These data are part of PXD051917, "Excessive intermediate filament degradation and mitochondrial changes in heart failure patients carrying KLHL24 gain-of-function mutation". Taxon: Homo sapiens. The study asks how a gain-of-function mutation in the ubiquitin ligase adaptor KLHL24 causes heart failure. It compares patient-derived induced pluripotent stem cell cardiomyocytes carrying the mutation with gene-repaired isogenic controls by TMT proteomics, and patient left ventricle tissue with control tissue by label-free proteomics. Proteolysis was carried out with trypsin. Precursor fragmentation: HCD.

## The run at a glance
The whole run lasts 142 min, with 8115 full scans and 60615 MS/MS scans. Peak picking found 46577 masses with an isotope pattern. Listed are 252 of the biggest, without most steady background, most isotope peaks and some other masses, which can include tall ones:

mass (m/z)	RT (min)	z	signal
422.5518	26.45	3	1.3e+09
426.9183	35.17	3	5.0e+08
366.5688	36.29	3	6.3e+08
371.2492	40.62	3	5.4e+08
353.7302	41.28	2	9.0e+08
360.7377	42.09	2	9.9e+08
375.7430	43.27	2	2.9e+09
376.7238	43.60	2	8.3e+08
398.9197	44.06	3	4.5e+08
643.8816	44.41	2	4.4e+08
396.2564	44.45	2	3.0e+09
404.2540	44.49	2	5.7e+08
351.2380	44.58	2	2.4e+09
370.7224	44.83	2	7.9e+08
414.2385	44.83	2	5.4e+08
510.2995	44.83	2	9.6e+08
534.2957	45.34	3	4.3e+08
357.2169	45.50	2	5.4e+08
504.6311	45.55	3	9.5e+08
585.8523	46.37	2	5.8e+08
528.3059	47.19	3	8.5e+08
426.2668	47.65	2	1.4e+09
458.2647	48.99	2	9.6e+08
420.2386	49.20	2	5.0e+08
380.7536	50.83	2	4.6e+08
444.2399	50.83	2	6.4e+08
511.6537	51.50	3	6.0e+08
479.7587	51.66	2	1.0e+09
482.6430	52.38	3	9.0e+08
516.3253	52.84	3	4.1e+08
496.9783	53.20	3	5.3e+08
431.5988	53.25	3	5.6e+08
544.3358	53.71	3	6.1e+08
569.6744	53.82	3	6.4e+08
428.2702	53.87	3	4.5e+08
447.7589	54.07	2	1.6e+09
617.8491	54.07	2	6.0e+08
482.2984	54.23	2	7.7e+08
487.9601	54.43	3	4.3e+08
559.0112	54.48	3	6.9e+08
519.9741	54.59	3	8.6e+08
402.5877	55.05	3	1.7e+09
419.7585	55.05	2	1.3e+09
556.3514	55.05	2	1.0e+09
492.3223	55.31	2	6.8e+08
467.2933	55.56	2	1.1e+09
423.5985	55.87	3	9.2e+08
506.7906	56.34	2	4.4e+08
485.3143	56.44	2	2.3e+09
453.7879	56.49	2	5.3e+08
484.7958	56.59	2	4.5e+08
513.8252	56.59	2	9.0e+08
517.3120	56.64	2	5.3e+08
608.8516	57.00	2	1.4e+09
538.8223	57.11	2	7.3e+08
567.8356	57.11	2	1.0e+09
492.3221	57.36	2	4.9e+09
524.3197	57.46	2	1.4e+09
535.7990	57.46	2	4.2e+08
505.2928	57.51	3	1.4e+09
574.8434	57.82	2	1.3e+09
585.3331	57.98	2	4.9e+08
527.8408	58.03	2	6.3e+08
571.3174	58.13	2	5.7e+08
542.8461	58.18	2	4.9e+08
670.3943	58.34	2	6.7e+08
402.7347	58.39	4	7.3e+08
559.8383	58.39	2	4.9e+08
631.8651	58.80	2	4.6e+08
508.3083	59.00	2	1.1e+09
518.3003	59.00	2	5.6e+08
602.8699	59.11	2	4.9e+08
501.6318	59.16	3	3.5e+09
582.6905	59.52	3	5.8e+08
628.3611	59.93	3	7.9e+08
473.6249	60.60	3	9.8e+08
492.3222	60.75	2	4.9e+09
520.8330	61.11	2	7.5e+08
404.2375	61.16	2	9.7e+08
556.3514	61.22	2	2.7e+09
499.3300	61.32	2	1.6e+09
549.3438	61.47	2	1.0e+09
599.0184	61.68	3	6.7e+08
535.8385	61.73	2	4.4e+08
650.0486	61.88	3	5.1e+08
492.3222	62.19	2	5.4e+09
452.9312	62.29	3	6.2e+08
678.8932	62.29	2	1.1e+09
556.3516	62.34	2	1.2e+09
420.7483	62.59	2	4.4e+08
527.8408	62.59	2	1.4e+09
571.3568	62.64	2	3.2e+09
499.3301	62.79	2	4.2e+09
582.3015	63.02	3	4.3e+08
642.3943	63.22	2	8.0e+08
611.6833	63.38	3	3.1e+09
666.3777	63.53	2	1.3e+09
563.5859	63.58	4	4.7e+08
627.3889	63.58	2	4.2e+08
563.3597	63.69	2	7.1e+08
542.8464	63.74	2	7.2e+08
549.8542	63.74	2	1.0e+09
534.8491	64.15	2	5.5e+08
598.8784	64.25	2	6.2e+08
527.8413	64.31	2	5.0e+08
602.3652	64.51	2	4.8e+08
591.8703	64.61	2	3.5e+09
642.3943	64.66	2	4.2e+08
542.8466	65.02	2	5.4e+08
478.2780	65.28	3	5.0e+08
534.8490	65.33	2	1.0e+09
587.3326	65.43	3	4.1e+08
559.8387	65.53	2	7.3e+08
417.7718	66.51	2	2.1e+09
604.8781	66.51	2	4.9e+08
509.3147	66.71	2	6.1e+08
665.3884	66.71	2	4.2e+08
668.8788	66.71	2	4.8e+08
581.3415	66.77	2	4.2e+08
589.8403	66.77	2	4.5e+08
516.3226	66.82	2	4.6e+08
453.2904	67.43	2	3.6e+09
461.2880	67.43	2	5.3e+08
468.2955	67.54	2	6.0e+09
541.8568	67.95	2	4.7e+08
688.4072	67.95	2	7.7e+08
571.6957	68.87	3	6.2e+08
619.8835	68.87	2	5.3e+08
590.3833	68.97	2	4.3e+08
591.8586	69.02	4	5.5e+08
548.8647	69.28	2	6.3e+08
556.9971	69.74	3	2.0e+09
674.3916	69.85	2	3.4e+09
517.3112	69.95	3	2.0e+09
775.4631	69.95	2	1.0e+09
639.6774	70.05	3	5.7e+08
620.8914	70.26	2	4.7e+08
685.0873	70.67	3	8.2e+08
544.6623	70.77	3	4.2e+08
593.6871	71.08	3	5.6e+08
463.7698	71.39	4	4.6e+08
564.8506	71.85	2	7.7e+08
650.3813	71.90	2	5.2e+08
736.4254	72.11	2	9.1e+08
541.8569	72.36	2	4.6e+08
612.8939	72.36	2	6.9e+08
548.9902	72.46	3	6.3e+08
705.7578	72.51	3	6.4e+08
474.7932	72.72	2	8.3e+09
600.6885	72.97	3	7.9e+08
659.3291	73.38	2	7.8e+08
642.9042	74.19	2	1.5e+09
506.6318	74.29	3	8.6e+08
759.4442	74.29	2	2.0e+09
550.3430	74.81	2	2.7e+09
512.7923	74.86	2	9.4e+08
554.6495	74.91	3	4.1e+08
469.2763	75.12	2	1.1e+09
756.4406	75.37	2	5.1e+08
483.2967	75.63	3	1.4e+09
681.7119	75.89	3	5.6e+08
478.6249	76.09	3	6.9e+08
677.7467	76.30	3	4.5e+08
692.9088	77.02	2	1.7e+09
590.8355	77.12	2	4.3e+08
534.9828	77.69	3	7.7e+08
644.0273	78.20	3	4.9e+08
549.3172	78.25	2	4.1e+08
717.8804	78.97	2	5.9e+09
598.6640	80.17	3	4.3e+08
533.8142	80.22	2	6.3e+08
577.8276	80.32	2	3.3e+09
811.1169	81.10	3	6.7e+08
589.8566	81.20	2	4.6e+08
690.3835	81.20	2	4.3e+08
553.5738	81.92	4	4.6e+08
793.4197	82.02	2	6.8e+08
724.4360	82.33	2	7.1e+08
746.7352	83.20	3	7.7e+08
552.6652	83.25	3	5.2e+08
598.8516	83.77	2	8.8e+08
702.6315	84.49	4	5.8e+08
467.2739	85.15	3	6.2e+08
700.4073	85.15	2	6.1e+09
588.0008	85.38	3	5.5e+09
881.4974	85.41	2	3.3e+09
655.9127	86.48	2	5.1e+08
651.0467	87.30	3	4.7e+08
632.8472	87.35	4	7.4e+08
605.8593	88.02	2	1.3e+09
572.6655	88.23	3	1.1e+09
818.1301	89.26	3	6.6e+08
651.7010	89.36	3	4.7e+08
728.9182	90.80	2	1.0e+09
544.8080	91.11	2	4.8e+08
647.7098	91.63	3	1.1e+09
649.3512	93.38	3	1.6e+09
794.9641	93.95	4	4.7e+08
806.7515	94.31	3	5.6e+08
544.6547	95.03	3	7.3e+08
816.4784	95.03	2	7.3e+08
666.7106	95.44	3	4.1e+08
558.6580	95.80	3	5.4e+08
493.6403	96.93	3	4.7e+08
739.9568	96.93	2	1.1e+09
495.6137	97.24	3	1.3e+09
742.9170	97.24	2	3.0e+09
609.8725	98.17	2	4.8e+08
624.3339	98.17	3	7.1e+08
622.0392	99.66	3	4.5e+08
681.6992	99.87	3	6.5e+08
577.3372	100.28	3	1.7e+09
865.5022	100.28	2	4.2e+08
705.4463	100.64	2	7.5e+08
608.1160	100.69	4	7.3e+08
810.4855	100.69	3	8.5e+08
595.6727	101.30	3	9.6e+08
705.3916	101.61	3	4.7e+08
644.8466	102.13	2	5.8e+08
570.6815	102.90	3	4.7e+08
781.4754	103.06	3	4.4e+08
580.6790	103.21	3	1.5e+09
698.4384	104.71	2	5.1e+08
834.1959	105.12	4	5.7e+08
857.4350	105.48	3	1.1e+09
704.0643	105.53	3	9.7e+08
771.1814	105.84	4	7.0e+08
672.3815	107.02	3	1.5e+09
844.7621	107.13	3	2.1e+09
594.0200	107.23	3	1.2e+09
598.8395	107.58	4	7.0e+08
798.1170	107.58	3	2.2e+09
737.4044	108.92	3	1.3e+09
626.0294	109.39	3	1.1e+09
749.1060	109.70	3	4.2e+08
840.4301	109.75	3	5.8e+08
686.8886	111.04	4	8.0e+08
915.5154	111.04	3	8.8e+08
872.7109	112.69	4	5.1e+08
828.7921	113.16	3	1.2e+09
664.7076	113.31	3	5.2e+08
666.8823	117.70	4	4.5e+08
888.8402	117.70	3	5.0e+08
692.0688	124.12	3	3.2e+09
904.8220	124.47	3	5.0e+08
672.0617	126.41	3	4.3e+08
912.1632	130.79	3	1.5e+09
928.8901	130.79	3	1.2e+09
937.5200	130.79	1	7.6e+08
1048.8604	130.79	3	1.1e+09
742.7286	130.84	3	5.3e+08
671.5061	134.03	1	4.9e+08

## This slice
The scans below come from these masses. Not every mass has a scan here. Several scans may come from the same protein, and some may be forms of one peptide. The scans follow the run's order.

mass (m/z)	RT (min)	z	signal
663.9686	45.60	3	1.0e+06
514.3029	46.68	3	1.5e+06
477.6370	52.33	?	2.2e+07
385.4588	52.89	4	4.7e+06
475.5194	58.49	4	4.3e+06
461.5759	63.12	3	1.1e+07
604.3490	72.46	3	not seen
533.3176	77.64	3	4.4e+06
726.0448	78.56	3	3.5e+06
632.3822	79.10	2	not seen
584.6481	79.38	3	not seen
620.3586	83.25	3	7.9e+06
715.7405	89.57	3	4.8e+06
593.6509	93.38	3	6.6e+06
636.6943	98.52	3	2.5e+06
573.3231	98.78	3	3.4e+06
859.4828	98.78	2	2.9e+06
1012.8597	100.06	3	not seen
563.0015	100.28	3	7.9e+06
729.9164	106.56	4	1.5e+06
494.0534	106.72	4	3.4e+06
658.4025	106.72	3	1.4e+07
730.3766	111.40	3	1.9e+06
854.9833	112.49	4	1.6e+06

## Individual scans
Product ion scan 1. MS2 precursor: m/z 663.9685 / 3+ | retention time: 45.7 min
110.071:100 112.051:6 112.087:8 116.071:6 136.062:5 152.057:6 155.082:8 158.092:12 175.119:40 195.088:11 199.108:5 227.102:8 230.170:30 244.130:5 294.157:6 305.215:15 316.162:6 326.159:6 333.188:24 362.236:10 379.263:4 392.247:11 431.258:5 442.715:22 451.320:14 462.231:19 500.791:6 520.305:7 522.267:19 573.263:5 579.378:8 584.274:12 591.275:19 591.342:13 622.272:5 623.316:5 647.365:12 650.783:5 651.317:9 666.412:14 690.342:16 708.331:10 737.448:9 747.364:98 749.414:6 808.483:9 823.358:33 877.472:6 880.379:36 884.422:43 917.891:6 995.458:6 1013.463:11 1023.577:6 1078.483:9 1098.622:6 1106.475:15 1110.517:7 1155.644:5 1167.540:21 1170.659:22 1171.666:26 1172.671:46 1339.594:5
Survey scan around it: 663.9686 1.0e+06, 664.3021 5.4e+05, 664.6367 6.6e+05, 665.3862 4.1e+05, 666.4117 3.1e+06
What each peak is:
y1 +R: 175.12
y3 +GT: 333.19
y4 +E: 462.23
y5 +E: 591.28
y6 +V: 690.34
y7 +G: 747.36
y8 +H: 884.42
y8^2: 442.72
y9 +E: 1013.46
y10 +P: 1110.52
y11 +G: 1167.54
y11^2: 584.27
y13 +GD: 1339.59
b1 +(+304.21)-G: 362.24
b2 +C(+57.02): 522.27
b4 +EG: 708.33
b5 +D: 823.36
b6 +G: 880.38
b8 +PE: 1106.48
b9^2 +H: 622.27
b10^2 +G: 650.78
y1-NH3: 158.09
y3-NH3: 316.16
y5-H2O: 573.26
y9-H2O: 995.46
a3: 623.32
a8: 1078.48
int. GP: 155.08
int. HG: 195.09
int. PE-CO: 199.11
int. PE: 227.10
int. HGV: 294.16
imm. H: 110.07
imm. R-NH3: 112.09
intact tag: 305.22
Proposed sequence: (+304.21)-GC(+57.02)EGDGPEHGVEEGTR
Confidence: confident
Another precursor seems to contribute: (+304.21)-SQAASQK(+304.21), 2+, precursor 664.39. Ions: y1 451.32, b2 520.31, y2 579.38, b3 591.34, y3 666.41, y4 737.45, b5 749.41, y5 808.48, b6 877.47

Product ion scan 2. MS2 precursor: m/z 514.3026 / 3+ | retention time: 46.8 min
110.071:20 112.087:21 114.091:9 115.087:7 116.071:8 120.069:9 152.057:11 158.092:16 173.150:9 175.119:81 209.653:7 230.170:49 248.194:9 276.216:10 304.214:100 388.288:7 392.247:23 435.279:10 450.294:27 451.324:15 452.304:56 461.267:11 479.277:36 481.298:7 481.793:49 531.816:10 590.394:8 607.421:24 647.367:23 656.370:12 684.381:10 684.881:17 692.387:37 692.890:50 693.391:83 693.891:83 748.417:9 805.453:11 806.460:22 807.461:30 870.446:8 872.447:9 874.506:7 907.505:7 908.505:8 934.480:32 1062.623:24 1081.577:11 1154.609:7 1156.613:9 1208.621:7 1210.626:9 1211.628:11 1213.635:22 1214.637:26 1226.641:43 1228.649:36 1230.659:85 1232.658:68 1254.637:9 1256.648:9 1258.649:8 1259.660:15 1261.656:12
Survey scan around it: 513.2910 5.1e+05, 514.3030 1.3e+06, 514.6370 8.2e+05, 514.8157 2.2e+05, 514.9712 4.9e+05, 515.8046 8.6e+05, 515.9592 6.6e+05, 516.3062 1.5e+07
What each peak is:
y1 +R: 175.12
y2 +K(+304.21): 607.42
y2^2: 304.21
y7: 1062.62
y7^2: 531.82
b1 +(+304.21)-S: 392.25
b2 +S: 479.28
b4 +PA: 647.37
b5 +T: 748.42
b7 +AD: 934.48
y1-NH3: 158.09
y2-NH3: 590.39
b2-H2O: 461.27
imm. R-NH3: 112.09
Proposed sequence: (+304.21)-SSPATADK(+304.21)R
Confidence: confident

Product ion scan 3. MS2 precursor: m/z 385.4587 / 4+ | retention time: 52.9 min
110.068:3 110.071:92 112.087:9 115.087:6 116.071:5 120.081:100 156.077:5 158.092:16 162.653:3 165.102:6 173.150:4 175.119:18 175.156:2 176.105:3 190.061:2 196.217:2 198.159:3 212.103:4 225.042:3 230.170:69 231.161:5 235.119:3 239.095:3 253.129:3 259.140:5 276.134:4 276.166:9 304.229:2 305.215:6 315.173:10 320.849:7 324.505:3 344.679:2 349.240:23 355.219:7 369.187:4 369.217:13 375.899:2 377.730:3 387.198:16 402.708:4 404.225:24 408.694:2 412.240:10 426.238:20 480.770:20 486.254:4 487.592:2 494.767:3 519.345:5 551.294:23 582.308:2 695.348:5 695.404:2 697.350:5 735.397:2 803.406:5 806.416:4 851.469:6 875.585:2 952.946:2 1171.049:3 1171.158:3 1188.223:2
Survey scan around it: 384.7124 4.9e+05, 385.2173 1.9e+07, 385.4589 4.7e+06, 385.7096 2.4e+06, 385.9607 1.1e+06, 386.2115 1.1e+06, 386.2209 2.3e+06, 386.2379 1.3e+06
What each peak is:
y1 +R: 175.12
y2 +T: 276.17
y3 +Q: 404.23
y4 +F: 551.29
y5^2 +H: 344.68
b1^2 +(+304.21)-R: 231.16
b3^2 +FE: 369.22
b4 +N: 851.47
b4^2: 426.24
b5^2 +H: 494.77
y1-NH3: 158.09
y2-NH3: 259.14
y3-NH3: 387.20
b5-NH3^2: 486.25
int. FQ: 276.13
imm. H: 110.07
imm. R-NH3: 112.09
imm. F: 120.08
intact tag: 305.22
Proposed sequence: (+304.21)-RFENHFQTR
Confidence: confident

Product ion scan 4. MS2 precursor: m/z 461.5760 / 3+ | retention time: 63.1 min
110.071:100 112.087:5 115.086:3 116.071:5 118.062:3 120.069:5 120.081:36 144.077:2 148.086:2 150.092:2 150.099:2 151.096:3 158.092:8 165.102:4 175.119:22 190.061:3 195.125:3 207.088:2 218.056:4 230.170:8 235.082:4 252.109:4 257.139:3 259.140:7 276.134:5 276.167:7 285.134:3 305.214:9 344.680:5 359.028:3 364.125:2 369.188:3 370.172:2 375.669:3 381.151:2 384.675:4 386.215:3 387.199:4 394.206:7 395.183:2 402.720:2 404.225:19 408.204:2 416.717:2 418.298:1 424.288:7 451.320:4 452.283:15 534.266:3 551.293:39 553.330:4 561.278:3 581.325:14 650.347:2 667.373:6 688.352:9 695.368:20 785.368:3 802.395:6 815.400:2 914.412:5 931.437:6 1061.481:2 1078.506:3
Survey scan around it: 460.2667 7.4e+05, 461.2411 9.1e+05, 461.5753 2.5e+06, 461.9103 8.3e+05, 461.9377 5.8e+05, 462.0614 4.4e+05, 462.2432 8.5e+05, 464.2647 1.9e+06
Against scan 3, this peptide measures about 156.10 Da lighter. The peaks in common include scan 3's y1, y2, y3, y4 and y5^2. Moved by the same mass, divided by the ion's charge: scan 3's b4 to 695.37 (b3 here), b5^2 to 416.72 (b4^2 here).
What each peak is:
y1 +R: 175.12
y2 +T: 276.17
y3 +Q: 404.23
y4 +F: 551.29
y5 +H: 688.35
y5^2: 344.68
y6 +N: 802.40
y7 +E: 931.44
b1 +(+304.21)-F: 452.28
b2 +E: 581.33
b3 +N: 695.37
b4^2 +H: 416.72
y1-NH3: 158.09
y2-NH3: 259.14
y3-H2O: 386.22
y3-NH3: 387.20
y4-NH3: 534.27
y6-NH3: 785.37
y7-NH3: 914.41
b4-NH3: 815.40
b4-NH3^2: 408.20
a1: 424.29
a2: 553.33
a3: 667.37
int. NH: 252.11
int. HF-CO: 257.14
int. FQ: 276.13
int. HF: 285.13
int. ENH: 381.15
imm. H: 110.07
imm. R-NH3: 112.09
imm. F: 120.08
intact tag: 305.21
Proposed sequence: (+304.21)-FENHFQTR
Confidence: confident

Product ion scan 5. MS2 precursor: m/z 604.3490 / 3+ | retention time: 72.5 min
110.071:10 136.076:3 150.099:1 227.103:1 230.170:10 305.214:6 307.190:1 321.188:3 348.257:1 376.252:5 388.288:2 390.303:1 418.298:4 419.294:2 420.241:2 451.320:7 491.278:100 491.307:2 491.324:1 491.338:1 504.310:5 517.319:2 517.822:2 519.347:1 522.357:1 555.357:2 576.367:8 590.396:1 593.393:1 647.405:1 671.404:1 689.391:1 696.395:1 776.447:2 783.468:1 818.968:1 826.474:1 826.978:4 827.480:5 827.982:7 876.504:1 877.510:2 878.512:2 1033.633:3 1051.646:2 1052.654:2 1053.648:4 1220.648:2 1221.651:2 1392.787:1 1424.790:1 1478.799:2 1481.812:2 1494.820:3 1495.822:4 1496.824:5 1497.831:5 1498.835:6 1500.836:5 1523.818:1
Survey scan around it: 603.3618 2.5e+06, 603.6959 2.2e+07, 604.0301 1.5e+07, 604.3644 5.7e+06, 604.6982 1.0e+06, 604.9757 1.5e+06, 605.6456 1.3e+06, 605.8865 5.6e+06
What each peak is:
y1 +K(+304.21): 451.32
y3 +GY: 671.40
b1 +(+304.21)-A: 376.25
b2 +Q: 504.31
b3^2 +H: 321.19
a1: 348.26
imm. H: 110.07
imm. Y: 136.08
intact tag: 305.21
Proposed sequence: (+304.21)-AQHLATDVGYK(+304.21)
Confidence: fairly confident

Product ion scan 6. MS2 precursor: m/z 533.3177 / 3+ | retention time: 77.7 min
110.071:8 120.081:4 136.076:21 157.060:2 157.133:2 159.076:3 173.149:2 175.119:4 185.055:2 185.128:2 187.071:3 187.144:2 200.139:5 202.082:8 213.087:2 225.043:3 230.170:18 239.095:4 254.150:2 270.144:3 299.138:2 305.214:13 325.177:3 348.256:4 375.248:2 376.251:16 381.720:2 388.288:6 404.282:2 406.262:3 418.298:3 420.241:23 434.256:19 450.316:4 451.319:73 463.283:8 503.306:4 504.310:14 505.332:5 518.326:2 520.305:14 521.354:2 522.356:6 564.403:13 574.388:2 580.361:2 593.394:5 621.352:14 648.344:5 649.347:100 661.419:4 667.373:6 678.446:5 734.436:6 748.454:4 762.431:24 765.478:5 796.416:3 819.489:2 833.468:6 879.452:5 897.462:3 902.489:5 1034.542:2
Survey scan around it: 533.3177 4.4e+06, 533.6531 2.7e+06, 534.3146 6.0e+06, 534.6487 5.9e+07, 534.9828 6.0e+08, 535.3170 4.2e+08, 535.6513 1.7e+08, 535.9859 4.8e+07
What each peak is:
y1 +K(+304.21): 451.32
y2 +I: 564.40
y3 +N: 678.45
y4 +S: 765.48
b1 +(+304.21)-A: 376.25
b2 +S: 463.28
b3 +G: 520.31
b4 +E: 649.35
b5 +L: 762.43
b6 +A: 833.47
b8 +SN: 1034.54
y3-NH3: 661.42
y4-NH3: 748.45
y5-NH3: 819.49
b7-H2O: 902.49
a1: 348.26
a4: 621.35
a5: 734.44
int. LA-CO: 157.13
int. AS: 159.08
int. LA: 185.13
int. GE: 187.07
int. SN: 202.08
intact tag: 305.21
Proposed sequence: (+304.21)-ASGELASNIK(+304.21)
Confidence: confident

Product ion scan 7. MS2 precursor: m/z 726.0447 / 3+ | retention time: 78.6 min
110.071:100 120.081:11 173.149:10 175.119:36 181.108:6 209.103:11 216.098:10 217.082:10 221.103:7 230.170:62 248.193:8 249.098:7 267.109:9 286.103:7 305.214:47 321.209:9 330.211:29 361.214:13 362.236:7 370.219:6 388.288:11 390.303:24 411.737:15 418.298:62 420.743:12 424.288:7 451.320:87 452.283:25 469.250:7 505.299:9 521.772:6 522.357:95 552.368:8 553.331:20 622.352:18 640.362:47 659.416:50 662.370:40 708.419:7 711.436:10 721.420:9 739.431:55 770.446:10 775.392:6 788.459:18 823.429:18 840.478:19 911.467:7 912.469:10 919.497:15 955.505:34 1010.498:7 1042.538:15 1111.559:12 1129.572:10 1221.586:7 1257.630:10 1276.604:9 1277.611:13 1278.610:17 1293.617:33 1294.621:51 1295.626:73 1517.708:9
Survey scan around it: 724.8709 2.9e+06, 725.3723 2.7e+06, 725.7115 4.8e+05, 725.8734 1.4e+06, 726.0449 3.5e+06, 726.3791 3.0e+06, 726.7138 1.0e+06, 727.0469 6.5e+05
What each peak is:
y1 +K(+304.21): 451.32
y2 +A: 522.36
y3 +H: 659.42
y3^2: 330.21
y4 +E: 788.46
y5 +M: 919.50
b1 +(+304.21)-F: 452.28
b2 +T: 553.33
b3 +S: 640.36
b4 +V: 739.43
b5 +T: 840.48
b6 +D: 955.51
b7 +S: 1042.54
b8 +S: 1129.57
b9 +Q: 1257.63
b11 +ME: 1517.71
y4-H2O: 770.45
b3-H2O: 622.35
b4-H2O: 721.42
b8-H2O: 1111.56
a1: 424.29
a4: 711.44
int. HA-CO: 181.11
int. HA: 209.10
int. SQ: 216.10
int. TD: 217.08
int. EH-H2O: 249.10
int. EH: 267.11
imm. H: 110.07
imm. F: 120.08
intact tag: 305.21
Proposed sequence: (+304.21)-FTSVTDSSQMEHAK(+304.21)
Confidence: confident

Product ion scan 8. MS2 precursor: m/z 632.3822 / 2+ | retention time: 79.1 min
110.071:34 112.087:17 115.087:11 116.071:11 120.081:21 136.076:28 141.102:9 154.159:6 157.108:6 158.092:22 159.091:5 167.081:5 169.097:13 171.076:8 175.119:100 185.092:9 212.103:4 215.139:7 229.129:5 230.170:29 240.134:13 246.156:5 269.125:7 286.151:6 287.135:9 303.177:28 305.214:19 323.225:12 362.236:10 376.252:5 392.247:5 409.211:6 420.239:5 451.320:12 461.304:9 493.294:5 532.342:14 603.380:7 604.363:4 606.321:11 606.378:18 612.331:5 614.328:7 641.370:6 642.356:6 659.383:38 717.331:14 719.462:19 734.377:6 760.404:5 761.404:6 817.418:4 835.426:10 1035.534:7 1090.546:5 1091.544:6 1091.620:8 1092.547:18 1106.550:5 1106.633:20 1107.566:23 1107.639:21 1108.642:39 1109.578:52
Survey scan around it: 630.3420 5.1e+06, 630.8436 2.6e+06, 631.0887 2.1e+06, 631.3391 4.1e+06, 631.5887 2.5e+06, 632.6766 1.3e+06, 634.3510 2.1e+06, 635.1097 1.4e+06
What each peak is:
y1 +R: 175.12
y2 +Q: 303.18
b1 +(+304.21)-S: 392.25
b2 +T: 493.29
b3 +L: 606.38
b4 +L: 719.46
y1-H2O: 157.11
y1-NH3: 158.09
y2-NH3: 286.15
imm. R-NH3: 112.09
intact tag: 305.21
Proposed sequence: (+304.21)-STLLIEQR
Confidence: confident

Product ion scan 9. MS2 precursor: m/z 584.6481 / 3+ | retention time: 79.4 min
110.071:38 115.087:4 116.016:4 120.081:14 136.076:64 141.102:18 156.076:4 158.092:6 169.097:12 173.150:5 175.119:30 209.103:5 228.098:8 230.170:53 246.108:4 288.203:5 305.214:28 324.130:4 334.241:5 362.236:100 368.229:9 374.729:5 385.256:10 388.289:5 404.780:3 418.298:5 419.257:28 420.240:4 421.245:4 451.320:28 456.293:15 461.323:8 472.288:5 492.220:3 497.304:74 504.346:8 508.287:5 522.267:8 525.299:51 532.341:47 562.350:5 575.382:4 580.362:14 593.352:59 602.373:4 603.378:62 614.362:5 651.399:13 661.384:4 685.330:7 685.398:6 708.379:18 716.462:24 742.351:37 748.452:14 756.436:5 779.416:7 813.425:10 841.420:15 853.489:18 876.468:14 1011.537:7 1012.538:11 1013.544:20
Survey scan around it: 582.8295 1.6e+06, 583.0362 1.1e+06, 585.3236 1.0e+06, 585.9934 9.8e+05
What each peak is:
y1 +K(+304.21): 451.32
y2 +E: 580.36
y3 +A: 651.40
y4 +P: 748.45
y4^2: 374.73
b2 +(+304.21)-C(+57.02)G: 522.27
b3 +Y: 685.33
b4 +G: 742.35
b5 +V: 841.42
y2-H2O: 562.35
y7-H2O^2: 525.30
a5: 813.43
precursor^2: 876.47
imm. Y: 136.08
intact tag: 305.21
Proposed sequence: (+304.21)-C(+57.02)GYGVYPAEK(+304.21)
Confidence: confident

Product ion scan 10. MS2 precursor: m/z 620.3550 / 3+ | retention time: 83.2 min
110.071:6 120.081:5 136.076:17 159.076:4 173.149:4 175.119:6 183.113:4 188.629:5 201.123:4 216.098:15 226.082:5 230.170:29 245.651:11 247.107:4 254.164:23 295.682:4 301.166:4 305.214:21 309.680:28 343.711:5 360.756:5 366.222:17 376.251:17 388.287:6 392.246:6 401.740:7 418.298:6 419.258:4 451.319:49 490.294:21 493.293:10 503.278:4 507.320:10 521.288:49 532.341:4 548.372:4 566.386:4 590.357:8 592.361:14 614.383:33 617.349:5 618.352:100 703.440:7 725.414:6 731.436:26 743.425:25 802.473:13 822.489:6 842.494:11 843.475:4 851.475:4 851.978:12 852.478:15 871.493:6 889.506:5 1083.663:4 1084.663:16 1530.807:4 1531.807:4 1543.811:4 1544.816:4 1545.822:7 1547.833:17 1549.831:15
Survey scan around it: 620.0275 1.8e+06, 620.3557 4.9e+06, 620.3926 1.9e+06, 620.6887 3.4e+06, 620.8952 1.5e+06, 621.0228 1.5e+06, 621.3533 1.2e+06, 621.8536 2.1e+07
What each peak is:
y1 +K(+304.21): 451.32
y2 +Y: 614.38
y3 +E: 743.43
y4 +V: 842.49
b1 +(+304.21)-A: 376.25
b2 +N: 490.29
b3 +Q: 618.35
b4 +L: 731.44
b5 +A: 802.47
b6 +S: 889.51
y3-H2O: 725.41
b6-H2O: 871.49
a3: 590.36
a4: 703.44
int. AS: 159.08
int. SQ: 216.10
imm. Y: 136.08
intact tag: 305.21
Proposed sequence: (+304.21)-ANQLASQVEYK(+304.21)
Confidence: confident

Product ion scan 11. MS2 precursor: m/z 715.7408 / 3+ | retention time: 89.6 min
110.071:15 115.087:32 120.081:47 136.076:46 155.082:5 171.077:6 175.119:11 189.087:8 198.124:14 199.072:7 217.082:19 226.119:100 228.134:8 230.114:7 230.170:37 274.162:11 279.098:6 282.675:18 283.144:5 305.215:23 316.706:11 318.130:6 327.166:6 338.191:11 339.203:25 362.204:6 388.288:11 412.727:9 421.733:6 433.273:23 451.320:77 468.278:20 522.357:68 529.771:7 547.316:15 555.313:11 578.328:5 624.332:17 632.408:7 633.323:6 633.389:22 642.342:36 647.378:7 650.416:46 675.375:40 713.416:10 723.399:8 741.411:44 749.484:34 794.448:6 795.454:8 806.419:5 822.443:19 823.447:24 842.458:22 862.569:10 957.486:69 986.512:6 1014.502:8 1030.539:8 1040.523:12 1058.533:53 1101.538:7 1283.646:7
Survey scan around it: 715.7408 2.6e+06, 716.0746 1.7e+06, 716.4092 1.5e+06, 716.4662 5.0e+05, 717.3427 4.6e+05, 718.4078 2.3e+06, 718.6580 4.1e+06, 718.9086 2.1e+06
What each peak is:
y1 +K(+304.21): 451.32
y2 +A: 522.36
y3 +Q: 650.42
y4 +V: 749.48
y5 +I: 862.57
b1 +(+304.21)-Y: 468.28
b2 +S: 555.31
b3 +S: 642.34
b4 +V: 741.41
b5 +T: 842.46
b6 +D: 957.49
b7 +T: 1058.53
b9 +PQ: 1283.65
y3-H2O: 632.41
y3-NH3: 633.39
b3-H2O: 624.33
b4-H2O: 723.40
b7-H2O: 1040.52
a4: 713.42
a7: 1030.54
int. TD-CO: 189.09
int. PQ-CO: 198.12
int. TD-H2O: 199.07
int. TD: 217.08
int. PQ: 226.12
int. VQ: 228.13
int. TDT: 318.13
int. TPQ: 327.17
int. PQI: 339.20
imm. Y: 136.08
intact tag: 305.22
Proposed sequence: (+304.21)-YSSVTDTPQIVQAK(+304.21)
Confidence: confident

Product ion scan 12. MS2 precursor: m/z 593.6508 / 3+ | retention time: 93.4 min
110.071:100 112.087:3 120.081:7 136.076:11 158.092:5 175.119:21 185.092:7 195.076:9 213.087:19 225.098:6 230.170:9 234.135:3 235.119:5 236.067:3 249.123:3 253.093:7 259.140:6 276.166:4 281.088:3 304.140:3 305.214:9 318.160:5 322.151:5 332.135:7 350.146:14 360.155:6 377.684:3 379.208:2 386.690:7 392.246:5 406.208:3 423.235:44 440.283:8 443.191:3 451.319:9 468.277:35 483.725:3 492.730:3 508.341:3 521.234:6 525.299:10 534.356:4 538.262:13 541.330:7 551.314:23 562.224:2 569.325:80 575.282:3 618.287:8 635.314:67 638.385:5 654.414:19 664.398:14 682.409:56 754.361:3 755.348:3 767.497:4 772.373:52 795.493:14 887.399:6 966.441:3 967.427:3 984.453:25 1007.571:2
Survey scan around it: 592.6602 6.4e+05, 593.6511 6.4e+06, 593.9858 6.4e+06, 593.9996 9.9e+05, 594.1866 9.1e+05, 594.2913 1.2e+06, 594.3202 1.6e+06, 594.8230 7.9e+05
What each peak is:
y1 +R: 175.12
y2 +T: 276.17
y3 +F: 423.24
y4 +D: 538.26
y5 +P: 635.31
y5^2: 318.16
y6 +H: 772.37
y6^2: 386.69
y7 +D: 887.40
y8 +P: 984.45
y8^2: 492.73
b1 +(+304.21)-Y: 468.28
b2 +T: 569.33
b3 +L: 682.41
b4 +I: 795.49
b6 +PD: 1007.57
y1-NH3: 158.09
y2-NH3: 259.14
y3-NH3: 406.21
y4-NH3: 521.23
y5-NH3: 618.29
y6-H2O: 754.36
y6-NH3: 755.35
y6-H2O^2: 377.68
y8-H2O: 966.44
y8-NH3: 967.43
y8-H2O^2: 483.73
b2-H2O: 551.31
b3-H2O: 664.40
a1: 440.28
a2: 541.33
a3: 654.41
a4: 767.50
int. PD-CO: 185.09
int. PD: 213.09
int. DH-CO: 225.10
int. HP: 235.12
int. FT: 249.12
int. DH: 253.09
int. PDH: 350.15
int. PDF: 360.16
int. PDHPD: 562.22
imm. H: 110.07
imm. R-NH3: 112.09
imm. F: 120.08
imm. Y: 136.08
intact tag: 305.21
Proposed sequence: (+304.21)-YTLIPDHPDFTR
Confidence: confident

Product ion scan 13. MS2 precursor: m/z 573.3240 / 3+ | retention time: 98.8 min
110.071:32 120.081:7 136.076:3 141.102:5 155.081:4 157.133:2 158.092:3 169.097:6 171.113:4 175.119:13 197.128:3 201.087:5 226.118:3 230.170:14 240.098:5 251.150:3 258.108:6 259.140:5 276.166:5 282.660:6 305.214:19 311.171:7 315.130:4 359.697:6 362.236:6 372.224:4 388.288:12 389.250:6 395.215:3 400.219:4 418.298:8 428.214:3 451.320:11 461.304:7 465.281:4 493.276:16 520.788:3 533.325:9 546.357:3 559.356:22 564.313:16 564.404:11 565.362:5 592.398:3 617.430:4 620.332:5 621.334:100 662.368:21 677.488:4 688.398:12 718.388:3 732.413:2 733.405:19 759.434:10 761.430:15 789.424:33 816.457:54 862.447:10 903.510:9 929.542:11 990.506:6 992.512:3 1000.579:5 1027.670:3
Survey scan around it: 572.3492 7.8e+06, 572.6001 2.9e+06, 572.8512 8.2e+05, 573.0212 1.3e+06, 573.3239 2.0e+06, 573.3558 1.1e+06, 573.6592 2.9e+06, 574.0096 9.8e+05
What each peak is:
y1 +R: 175.12
y2 +T: 276.17
y3 +L: 389.25
y5 +GI: 559.36
y6 +E: 688.40
y7 +A: 759.43
y8 +G: 816.46
y9 +I: 929.54
y10 +A: 1000.58
b1 +(+304.21)-G: 362.24
b2 +M: 493.28
b3 +A: 564.31
b4 +G: 621.33
b5 +P: 718.39
b6 +A: 789.42
y1-NH3: 158.09
y2-NH3: 259.14
y3-NH3: 372.22
y8-NH3^2: 400.22
a6: 761.43
int. PA-CO: 141.10
int. GP: 155.08
int. PA: 169.10
int. IG: 171.11
int. AE: 201.09
int. AGP: 226.12
int. GAE-H2O: 240.10
int. GAE: 258.11
int. GAEG: 315.13
intact tag: 305.21
Proposed sequence: (+304.21)-GMAGPAIGAEGILTR
Confidence: confident
Another precursor seems to contribute: (+304.21)-LDEAEQLALK(+304.21)GGK(+304.21), 4+, precursor 571.85. Ions: y1 451.32, b2 533.33, y3 565.36, b3 662.37, b4 733.41, b5 862.45, b6 990.51

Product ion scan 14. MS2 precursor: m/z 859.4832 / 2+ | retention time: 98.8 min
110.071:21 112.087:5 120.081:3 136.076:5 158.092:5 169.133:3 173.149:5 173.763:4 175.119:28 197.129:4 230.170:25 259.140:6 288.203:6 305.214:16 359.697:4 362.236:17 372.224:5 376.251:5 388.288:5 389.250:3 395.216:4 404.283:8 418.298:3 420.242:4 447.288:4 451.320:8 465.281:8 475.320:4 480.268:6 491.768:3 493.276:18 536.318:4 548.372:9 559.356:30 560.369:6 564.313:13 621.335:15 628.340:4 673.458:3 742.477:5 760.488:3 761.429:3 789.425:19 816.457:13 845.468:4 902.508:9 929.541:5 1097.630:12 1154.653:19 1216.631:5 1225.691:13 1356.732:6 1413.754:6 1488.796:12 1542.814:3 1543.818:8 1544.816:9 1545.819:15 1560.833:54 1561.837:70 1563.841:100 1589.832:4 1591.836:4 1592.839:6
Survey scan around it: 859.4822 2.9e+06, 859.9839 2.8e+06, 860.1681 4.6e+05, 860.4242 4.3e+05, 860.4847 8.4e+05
Same neutral mass as scan 13, in a different charge state and at about the same time. The peaks in common include that scan's b3, b4, b6, y1, y3, y5, y8 and y9.
What each peak is:
y1 +R: 175.12
y3 +LT: 389.25
y5 +GI: 559.36
y8 +GAE: 816.46
y9 +I: 929.54
y11 +PA: 1097.63
y12 +G: 1154.65
y13 +A: 1225.69
y14 +M: 1356.73
b1 +(+304.21)-G: 362.24
b2 +M: 493.28
b3 +A: 564.31
b4 +G: 621.34
b6 +PA: 789.43
b7 +I: 902.51
b11: 1216.63
y1-NH3: 158.09
y2-NH3: 259.14
y3-NH3: 372.22
a3: 536.32
a6: 761.43
imm. R-NH3: 112.09
intact tag: 305.21
Proposed sequence: (+304.21)-GMAGPAIGAEGILTR
Confidence: confident

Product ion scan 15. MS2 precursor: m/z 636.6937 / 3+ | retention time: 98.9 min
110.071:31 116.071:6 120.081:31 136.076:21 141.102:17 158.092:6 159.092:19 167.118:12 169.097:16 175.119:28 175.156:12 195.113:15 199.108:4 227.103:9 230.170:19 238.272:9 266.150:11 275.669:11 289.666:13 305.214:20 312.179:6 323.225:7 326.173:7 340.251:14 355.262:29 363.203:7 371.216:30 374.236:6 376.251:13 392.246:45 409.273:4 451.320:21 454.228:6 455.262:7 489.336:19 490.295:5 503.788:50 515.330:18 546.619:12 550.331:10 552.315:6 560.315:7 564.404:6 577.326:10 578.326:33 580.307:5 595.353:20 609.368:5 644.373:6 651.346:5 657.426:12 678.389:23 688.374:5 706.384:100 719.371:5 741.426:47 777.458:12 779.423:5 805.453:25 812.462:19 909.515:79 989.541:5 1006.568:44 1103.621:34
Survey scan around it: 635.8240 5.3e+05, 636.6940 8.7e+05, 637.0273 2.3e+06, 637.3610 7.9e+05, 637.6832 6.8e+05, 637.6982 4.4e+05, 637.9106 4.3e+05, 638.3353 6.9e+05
What each peak is:
y1 +R: 175.12
y4 +VQI: 515.33
y5 +E: 644.37
y6 +P: 741.43
y6^2: 371.22
y7 +A: 812.46
y8 +P: 909.52
y8^2: 455.26
y9 +P: 1006.57
y9^2: 503.79
y10 +P: 1103.62
y10^2: 552.32
b1 +(+304.21)-S: 392.25
b2 +W: 578.33
b3 +Q: 706.38
b4 +V: 805.45
y1-NH3: 158.09
y9-NH3: 989.54
b2-H2O: 560.32
b3-H2O: 688.37
a2: 550.33
a3: 678.39
a4: 777.46
int. PA-CO: 141.10
int. PP-CO: 167.12
int. PA: 169.10
int. PP: 195.11
int. PE-CO: 199.11
int. PE: 227.10
int. PPA: 266.15
int. PEV: 326.17
int. PPPA: 363.20
int. PEVQ: 454.23
imm. W: 159.09
intact tag: 305.21
Proposed sequence: (+304.21)-SWQVPPPAPEVQIR
Confidence: confident

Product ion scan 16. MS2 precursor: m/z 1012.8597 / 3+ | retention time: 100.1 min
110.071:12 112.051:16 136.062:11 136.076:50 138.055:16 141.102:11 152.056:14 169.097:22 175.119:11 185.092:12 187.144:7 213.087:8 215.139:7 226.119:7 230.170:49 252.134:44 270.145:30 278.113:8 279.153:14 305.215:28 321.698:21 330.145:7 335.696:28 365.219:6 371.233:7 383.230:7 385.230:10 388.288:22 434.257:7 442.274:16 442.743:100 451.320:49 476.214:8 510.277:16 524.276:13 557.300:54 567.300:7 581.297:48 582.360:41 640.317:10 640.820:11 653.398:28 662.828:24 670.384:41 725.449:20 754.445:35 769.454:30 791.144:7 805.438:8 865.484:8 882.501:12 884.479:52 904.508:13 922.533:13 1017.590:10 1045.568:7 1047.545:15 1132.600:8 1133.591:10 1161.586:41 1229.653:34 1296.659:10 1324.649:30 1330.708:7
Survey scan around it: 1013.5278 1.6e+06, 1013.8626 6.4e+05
What each peak is:
y1 +K(+304.21): 451.32
y2 +M: 582.36
y3 +A: 653.40
y4 +T: 754.45
y5 +Q: 882.50
y6 +Y: 1045.57
y7 +S: 1132.60
y8 +P: 1229.65
y9 +T: 1330.71
b1 +(+304.21)-H: 442.27
b2 +D: 557.30
b2^2: 279.15
b3 +I: 670.38
b3^2: 335.70
b4 +V: 769.45
b4^2: 385.23
b5 +D: 884.48
b5^2: 442.74
b6 +Y: 1047.55
b6^2: 524.28
b7 +N: 1161.59
b7^2: 581.30
b8 +Y: 1324.65
b8^2: 662.83
y5-NH3: 865.48
b2-H2O^2: 270.15
a7: 1133.59
a8: 1296.66
int. PA-CO: 141.10
int. PA: 169.10
int. PS: 185.09
int. TL-CO: 187.14
int. TL: 215.14
int. YN: 278.11
int. PATL: 383.23
int. PSYQ: 476.21
imm. H: 110.07
imm. Y: 136.08
intact tag: 305.22
Proposed sequence: (+304.21)-HDIVDYNYPATLTPSYQTAMK(+304.21)
Confidence: confident

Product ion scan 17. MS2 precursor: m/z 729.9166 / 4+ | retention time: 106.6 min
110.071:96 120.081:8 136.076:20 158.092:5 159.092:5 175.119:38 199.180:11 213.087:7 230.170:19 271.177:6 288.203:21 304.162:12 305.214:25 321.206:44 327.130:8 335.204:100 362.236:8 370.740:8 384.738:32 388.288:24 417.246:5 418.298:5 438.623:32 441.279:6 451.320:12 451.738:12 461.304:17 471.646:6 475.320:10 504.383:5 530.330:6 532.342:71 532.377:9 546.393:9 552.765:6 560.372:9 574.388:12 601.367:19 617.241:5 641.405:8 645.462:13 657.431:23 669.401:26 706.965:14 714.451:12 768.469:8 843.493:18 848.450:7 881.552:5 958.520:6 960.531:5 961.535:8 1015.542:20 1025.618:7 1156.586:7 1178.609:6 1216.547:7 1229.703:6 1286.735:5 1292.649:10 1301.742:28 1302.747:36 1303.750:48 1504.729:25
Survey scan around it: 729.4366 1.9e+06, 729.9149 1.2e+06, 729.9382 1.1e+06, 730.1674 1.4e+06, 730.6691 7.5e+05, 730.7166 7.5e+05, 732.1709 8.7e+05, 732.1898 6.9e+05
What each peak is:
y1 +R: 175.12
y2 +L: 288.20
y3 +E: 417.25
y4 +I: 530.33
y5 +A: 601.37
y6 +I: 714.45
y7 +E: 843.49
y8 +D: 958.52
y9 +G: 1015.54
y10 +Y: 1178.61
y11 +N: 1292.65
y13 +PD: 1504.73
b1 +(+304.21)-G: 362.24
b2 +I: 475.32
b3 +G: 532.34
b4 +H: 669.40
b4^2: 335.20
b5 +V: 768.47
b5^2: 384.74
b6 +I: 881.55
b6^2: 441.28
b7^2 +K(+304.21): 657.43
b7^3: 438.62
b8^2 +V: 706.97
b8^3: 471.65
y1-NH3: 158.09
y2-NH3: 271.18
a4: 641.41
int. PD: 213.09
int. PDN: 327.13
int. K(+304.21)V-CO: 504.38
int. K(+304.21)V: 532.38
int. IK(+304.21): 546.39
int. VIK(+304.21): 645.46
imm. H: 110.07
imm. Y: 136.08
intact tag: 305.21
Proposed sequence: (+304.21)-GIGHVIK(+304.21)VPDNYGDEIAIELR
Confidence: confident

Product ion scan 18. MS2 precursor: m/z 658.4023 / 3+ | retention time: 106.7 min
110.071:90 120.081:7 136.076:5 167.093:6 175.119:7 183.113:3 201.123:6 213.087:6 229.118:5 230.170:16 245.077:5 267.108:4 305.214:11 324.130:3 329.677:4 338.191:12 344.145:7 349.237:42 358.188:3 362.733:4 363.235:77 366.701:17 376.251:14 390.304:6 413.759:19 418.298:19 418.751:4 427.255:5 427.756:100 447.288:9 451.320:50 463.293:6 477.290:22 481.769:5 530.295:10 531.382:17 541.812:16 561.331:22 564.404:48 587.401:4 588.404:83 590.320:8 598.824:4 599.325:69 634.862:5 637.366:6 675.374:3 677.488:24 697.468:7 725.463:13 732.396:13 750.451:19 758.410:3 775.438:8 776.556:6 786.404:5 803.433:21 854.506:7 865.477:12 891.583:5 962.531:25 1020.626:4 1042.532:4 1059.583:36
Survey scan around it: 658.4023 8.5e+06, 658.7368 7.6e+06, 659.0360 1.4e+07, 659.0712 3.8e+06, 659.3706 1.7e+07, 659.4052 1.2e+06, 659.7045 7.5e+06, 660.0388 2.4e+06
What each peak is:
y1 +K(+304.21): 451.32
y2 +I: 564.40
y3 +I: 677.49
y4 +V: 776.56
y5 +D: 891.58
y6 +E: 1020.63
b1 +(+304.21)-L: 418.30
b2 +L: 531.38
b3 +G: 588.40
b4 +H: 725.46
b4^2: 363.24
b5 +E: 854.51
b5^2: 427.76
b6^2 +V: 477.29
b7^2 +E: 541.81
b8^2 +D: 599.33
b5-H2O^2: 418.75
b8-H2O^2: 590.32
a1: 390.30
a4: 697.47
int. EV-CO: 201.12
int. EV: 229.12
int. ED: 245.08
int. HE: 267.11
int. GHE: 324.13
int. VED: 344.15
imm. H: 110.07
intact tag: 305.21
Proposed sequence: (+304.21)-LLGHEVEDVIIK(+304.21)
Confidence: confident
Another precursor seems to contribute: (+304.21)-AANNGALPPDLSYIVR, 3+, precursor 659.04. Ions: y1 175.12, b2 447.29, b3 561.33, y5 637.37, b4 675.37, b5 732.40, y6 750.45, b6 803.43, y7 865.48, y8 962.53, y9 1059.58

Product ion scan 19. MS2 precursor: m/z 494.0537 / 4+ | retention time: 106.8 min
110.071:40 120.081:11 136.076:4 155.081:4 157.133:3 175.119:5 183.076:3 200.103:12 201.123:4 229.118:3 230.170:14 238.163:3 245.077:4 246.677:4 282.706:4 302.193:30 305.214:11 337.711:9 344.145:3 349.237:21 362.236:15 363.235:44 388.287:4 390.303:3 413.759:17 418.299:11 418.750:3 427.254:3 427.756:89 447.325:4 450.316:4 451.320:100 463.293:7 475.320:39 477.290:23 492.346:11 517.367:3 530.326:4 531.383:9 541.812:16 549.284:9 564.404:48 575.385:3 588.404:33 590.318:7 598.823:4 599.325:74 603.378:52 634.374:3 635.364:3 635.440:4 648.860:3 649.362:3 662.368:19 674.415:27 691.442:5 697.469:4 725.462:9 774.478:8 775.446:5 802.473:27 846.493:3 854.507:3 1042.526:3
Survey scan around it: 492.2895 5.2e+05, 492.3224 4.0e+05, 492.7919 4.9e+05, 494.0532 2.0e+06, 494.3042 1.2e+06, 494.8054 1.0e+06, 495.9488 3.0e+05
Same neutral mass as scan 18, in a different charge state and at about the same time. Shared peaks include that scan's b4^2, b5, b5^2, b6^2, b7^2, b8^2, y1 and y2.
What each peak is:
y1 +K(+304.21): 451.32
y2 +I: 564.40
y2^2: 282.71
b1 +(+304.21)-L: 418.30
b2 +L: 531.38
b3 +G: 588.40
b4 +H: 725.46
b4^2: 363.24
b5 +E: 854.51
b5^2: 427.76
b6^2 +V: 477.29
b7^2 +E: 541.81
b8^2 +D: 599.33
b9^2 +V: 648.86
b5-H2O^2: 418.75
b8-H2O^2: 590.32
a1: 390.30
a4: 697.47
int. EV-CO: 201.12
int. EV: 229.12
int. ED: 245.08
int. VED: 344.15
imm. H: 110.07
intact tag: 305.21
b9^2 13C: 649.36
Proposed sequence: (+304.21)-LLGHEVEDVIIK(+304.21)
Confidence: confident

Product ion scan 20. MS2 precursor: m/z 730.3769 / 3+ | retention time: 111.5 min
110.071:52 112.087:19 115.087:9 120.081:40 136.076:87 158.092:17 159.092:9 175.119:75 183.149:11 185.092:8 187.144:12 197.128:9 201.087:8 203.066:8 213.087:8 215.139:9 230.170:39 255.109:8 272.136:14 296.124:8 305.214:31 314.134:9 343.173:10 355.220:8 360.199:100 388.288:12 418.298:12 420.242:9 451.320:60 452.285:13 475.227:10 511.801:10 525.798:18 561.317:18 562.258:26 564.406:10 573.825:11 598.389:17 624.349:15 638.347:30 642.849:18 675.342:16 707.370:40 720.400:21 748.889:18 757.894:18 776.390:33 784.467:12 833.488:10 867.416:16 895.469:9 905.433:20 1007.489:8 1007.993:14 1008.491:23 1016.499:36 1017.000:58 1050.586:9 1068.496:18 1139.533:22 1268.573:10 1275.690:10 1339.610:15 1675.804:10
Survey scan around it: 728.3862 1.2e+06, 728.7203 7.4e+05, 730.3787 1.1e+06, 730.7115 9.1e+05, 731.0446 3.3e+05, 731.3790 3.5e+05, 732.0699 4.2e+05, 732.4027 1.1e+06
What each peak is:
y1 +R: 175.12
y3 +AN: 360.20
y4 +D: 475.23
y5 +S: 562.26
y6 +L: 675.34
y7 +T: 776.39
y8 +E: 905.43
y9 +Y: 1068.50
y10 +A: 1139.53
y11 +E: 1268.57
y12 +A: 1339.61
b1 +(+304.21)-F: 452.29
b6: 1050.59
b6^2: 525.80
b7^2 +A: 561.32
b8^2 +Y: 642.85
b9^2 +E: 707.37
b10^2 +T: 757.89
y1-NH3: 158.09
y2-NH3: 272.14
y3-NH3: 343.17
b3-NH3: 720.40
b4-NH3: 833.49
b10-H2O^2: 748.89
int. TL-CO: 187.14
int. TL-H2O: 197.13
int. AE: 201.09
int. SD: 203.07
int. TL: 215.14
imm. R-NH3: 112.09
imm. F: 120.08
imm. Y: 136.08
intact tag: 305.21
Proposed sequence: (+304.21)-FREIAEAYETLSDANR
Confidence: confident

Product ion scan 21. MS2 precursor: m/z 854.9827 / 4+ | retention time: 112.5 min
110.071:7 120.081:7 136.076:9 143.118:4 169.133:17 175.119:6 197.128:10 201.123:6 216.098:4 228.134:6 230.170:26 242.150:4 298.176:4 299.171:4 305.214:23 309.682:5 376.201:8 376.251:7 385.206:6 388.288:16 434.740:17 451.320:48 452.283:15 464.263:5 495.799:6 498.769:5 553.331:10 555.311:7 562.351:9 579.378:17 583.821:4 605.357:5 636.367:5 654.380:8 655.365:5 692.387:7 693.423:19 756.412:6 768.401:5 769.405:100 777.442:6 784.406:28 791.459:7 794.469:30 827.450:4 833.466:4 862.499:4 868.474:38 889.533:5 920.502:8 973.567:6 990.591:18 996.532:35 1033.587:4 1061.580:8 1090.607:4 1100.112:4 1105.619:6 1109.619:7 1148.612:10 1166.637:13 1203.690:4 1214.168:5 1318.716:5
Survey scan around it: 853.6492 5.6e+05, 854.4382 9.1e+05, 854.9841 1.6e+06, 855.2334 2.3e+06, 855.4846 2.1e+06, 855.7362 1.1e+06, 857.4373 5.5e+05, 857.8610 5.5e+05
What each peak is:
y1 +K(+304.21): 451.32
y2 +Q: 579.38
y3 +N: 693.42
y4 +T: 794.47
y6 +PV: 990.59
y6^2: 495.80
y7 +D: 1105.62
b1 +(+304.21)-F: 452.28
b2 +T: 553.33
b3 +T: 654.38
b4 +D: 769.41
b5 +V: 868.47
b6 +Q: 996.53
b7 +L: 1109.62
b8 +G: 1166.64
b15^2: 1100.11
b17^2 +ID: 1214.17
y2-NH3: 562.35
y4-NH3: 777.44
y6-NH3: 973.57
b3-H2O: 636.37
int. PV-CO: 169.13
int. PV: 197.13
int. IS: 201.12
int. TN: 216.10
int. VQ: 228.13
int. QL: 242.15
int. PVT: 298.18
int. QLG: 299.17
int. GDK(+304.21): 605.36
int. SGDK(+304.21): 692.39
imm. F: 120.08
intact tag: 305.21
Proposed sequence: (+304.21)-FTTDVQLGISGDK(+304.21)VEIDPVTNQK(+304.21)
Confidence: confident

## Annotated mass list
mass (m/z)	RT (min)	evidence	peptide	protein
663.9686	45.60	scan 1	(+304.21)-GC(+57.02)EGDGPEHGVEEGTR	SHROOM3
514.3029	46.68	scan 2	(+304.21)-SSPATADK(+304.21)R	SHROOM3
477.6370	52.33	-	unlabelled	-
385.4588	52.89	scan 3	(+304.21)-RFENHFQTR	DNAJB9
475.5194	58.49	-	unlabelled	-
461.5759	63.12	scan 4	(+304.21)-FENHFQTR	DNAJB9
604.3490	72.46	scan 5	(+304.21)-AQHLATDVGYK(+304.21)	NRAP
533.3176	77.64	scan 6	(+304.21)-ASGELASNIK(+304.21)	NRAP
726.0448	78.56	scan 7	(+304.21)-FTSVTDSSQMEHAK(+304.21)	NRAP
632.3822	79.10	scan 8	(+304.21)-STLLIEQR	SHROOM3
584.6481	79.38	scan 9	(+304.21)-C(+57.02)GYGVYPAEK(+304.21)	NRAP
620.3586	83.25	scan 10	(+304.21)-ANQLASQVEYK(+304.21)	NRAP
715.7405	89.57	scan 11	(+304.21)-YSSVTDTPQIVQAK(+304.21)	NRAP
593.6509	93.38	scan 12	(+304.21)-YTLIPDHPDFTR	NRAP
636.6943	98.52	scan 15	(+304.21)-SWQVPPPAPEVQIR	BABAM1
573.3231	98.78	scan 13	(+304.21)-GMAGPAIGAEGILTR	NRAP
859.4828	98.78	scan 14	(+304.21)-GMAGPAIGAEGILTR	NRAP
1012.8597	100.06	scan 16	(+304.21)-HDIVDYNYPATLTPSYQTAMK(+304.21)	NRAP
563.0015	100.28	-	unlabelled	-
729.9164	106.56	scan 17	(+304.21)-GIGHVIK(+304.21)VPDNYGDEIAIELR	UPF1
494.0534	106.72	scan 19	(+304.21)-LLGHEVEDVIIK(+304.21)	UPF1
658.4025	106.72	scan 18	(+304.21)-LLGHEVEDVIIK(+304.21)	UPF1
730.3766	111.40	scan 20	(+304.21)-FREIAEAYETLSDANR	DNAJB9
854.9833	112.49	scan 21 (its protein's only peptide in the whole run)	(+304.21)-FTTDVQLGISGDK(+304.21)VEIDPVTNQK(+304.21)	MAPKAP1 (rests on one peptide)

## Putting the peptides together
- Scans 1, 2 and 8: 3 peptides of Protein Shroom3 (SHROOM3, Q8TF72). These scans cover residues 1242-1250, 1402-1417 and 1929-1936 of its 1996 residues.
- Scans 3, 4 and 20: 3 peptides of DnaJ homolog subfamily B member 9 (DNAJB9, Q9UBS3). These scans cover residues 67-82 and 136-144 of its 223 residues.
- Scans 5, 6, 7, 9, 10, 11, 12, 13, 14 and 16: 9 peptides of Nebulin-related-anchoring protein (NRAP, Q86VF7). These scans cover residues 9-18, 184-194, 274-288, 450-470, 488-501, 573-582, 727-740, 886-896 and 1491-1502 of its 1730 residues.
- Scans 17, 18 and 19: 2 peptides of Regulator of nonsense transcripts 1 (UPF1, Q92900). These scans cover residues 387-407 and 456-467 of its 1129 residues.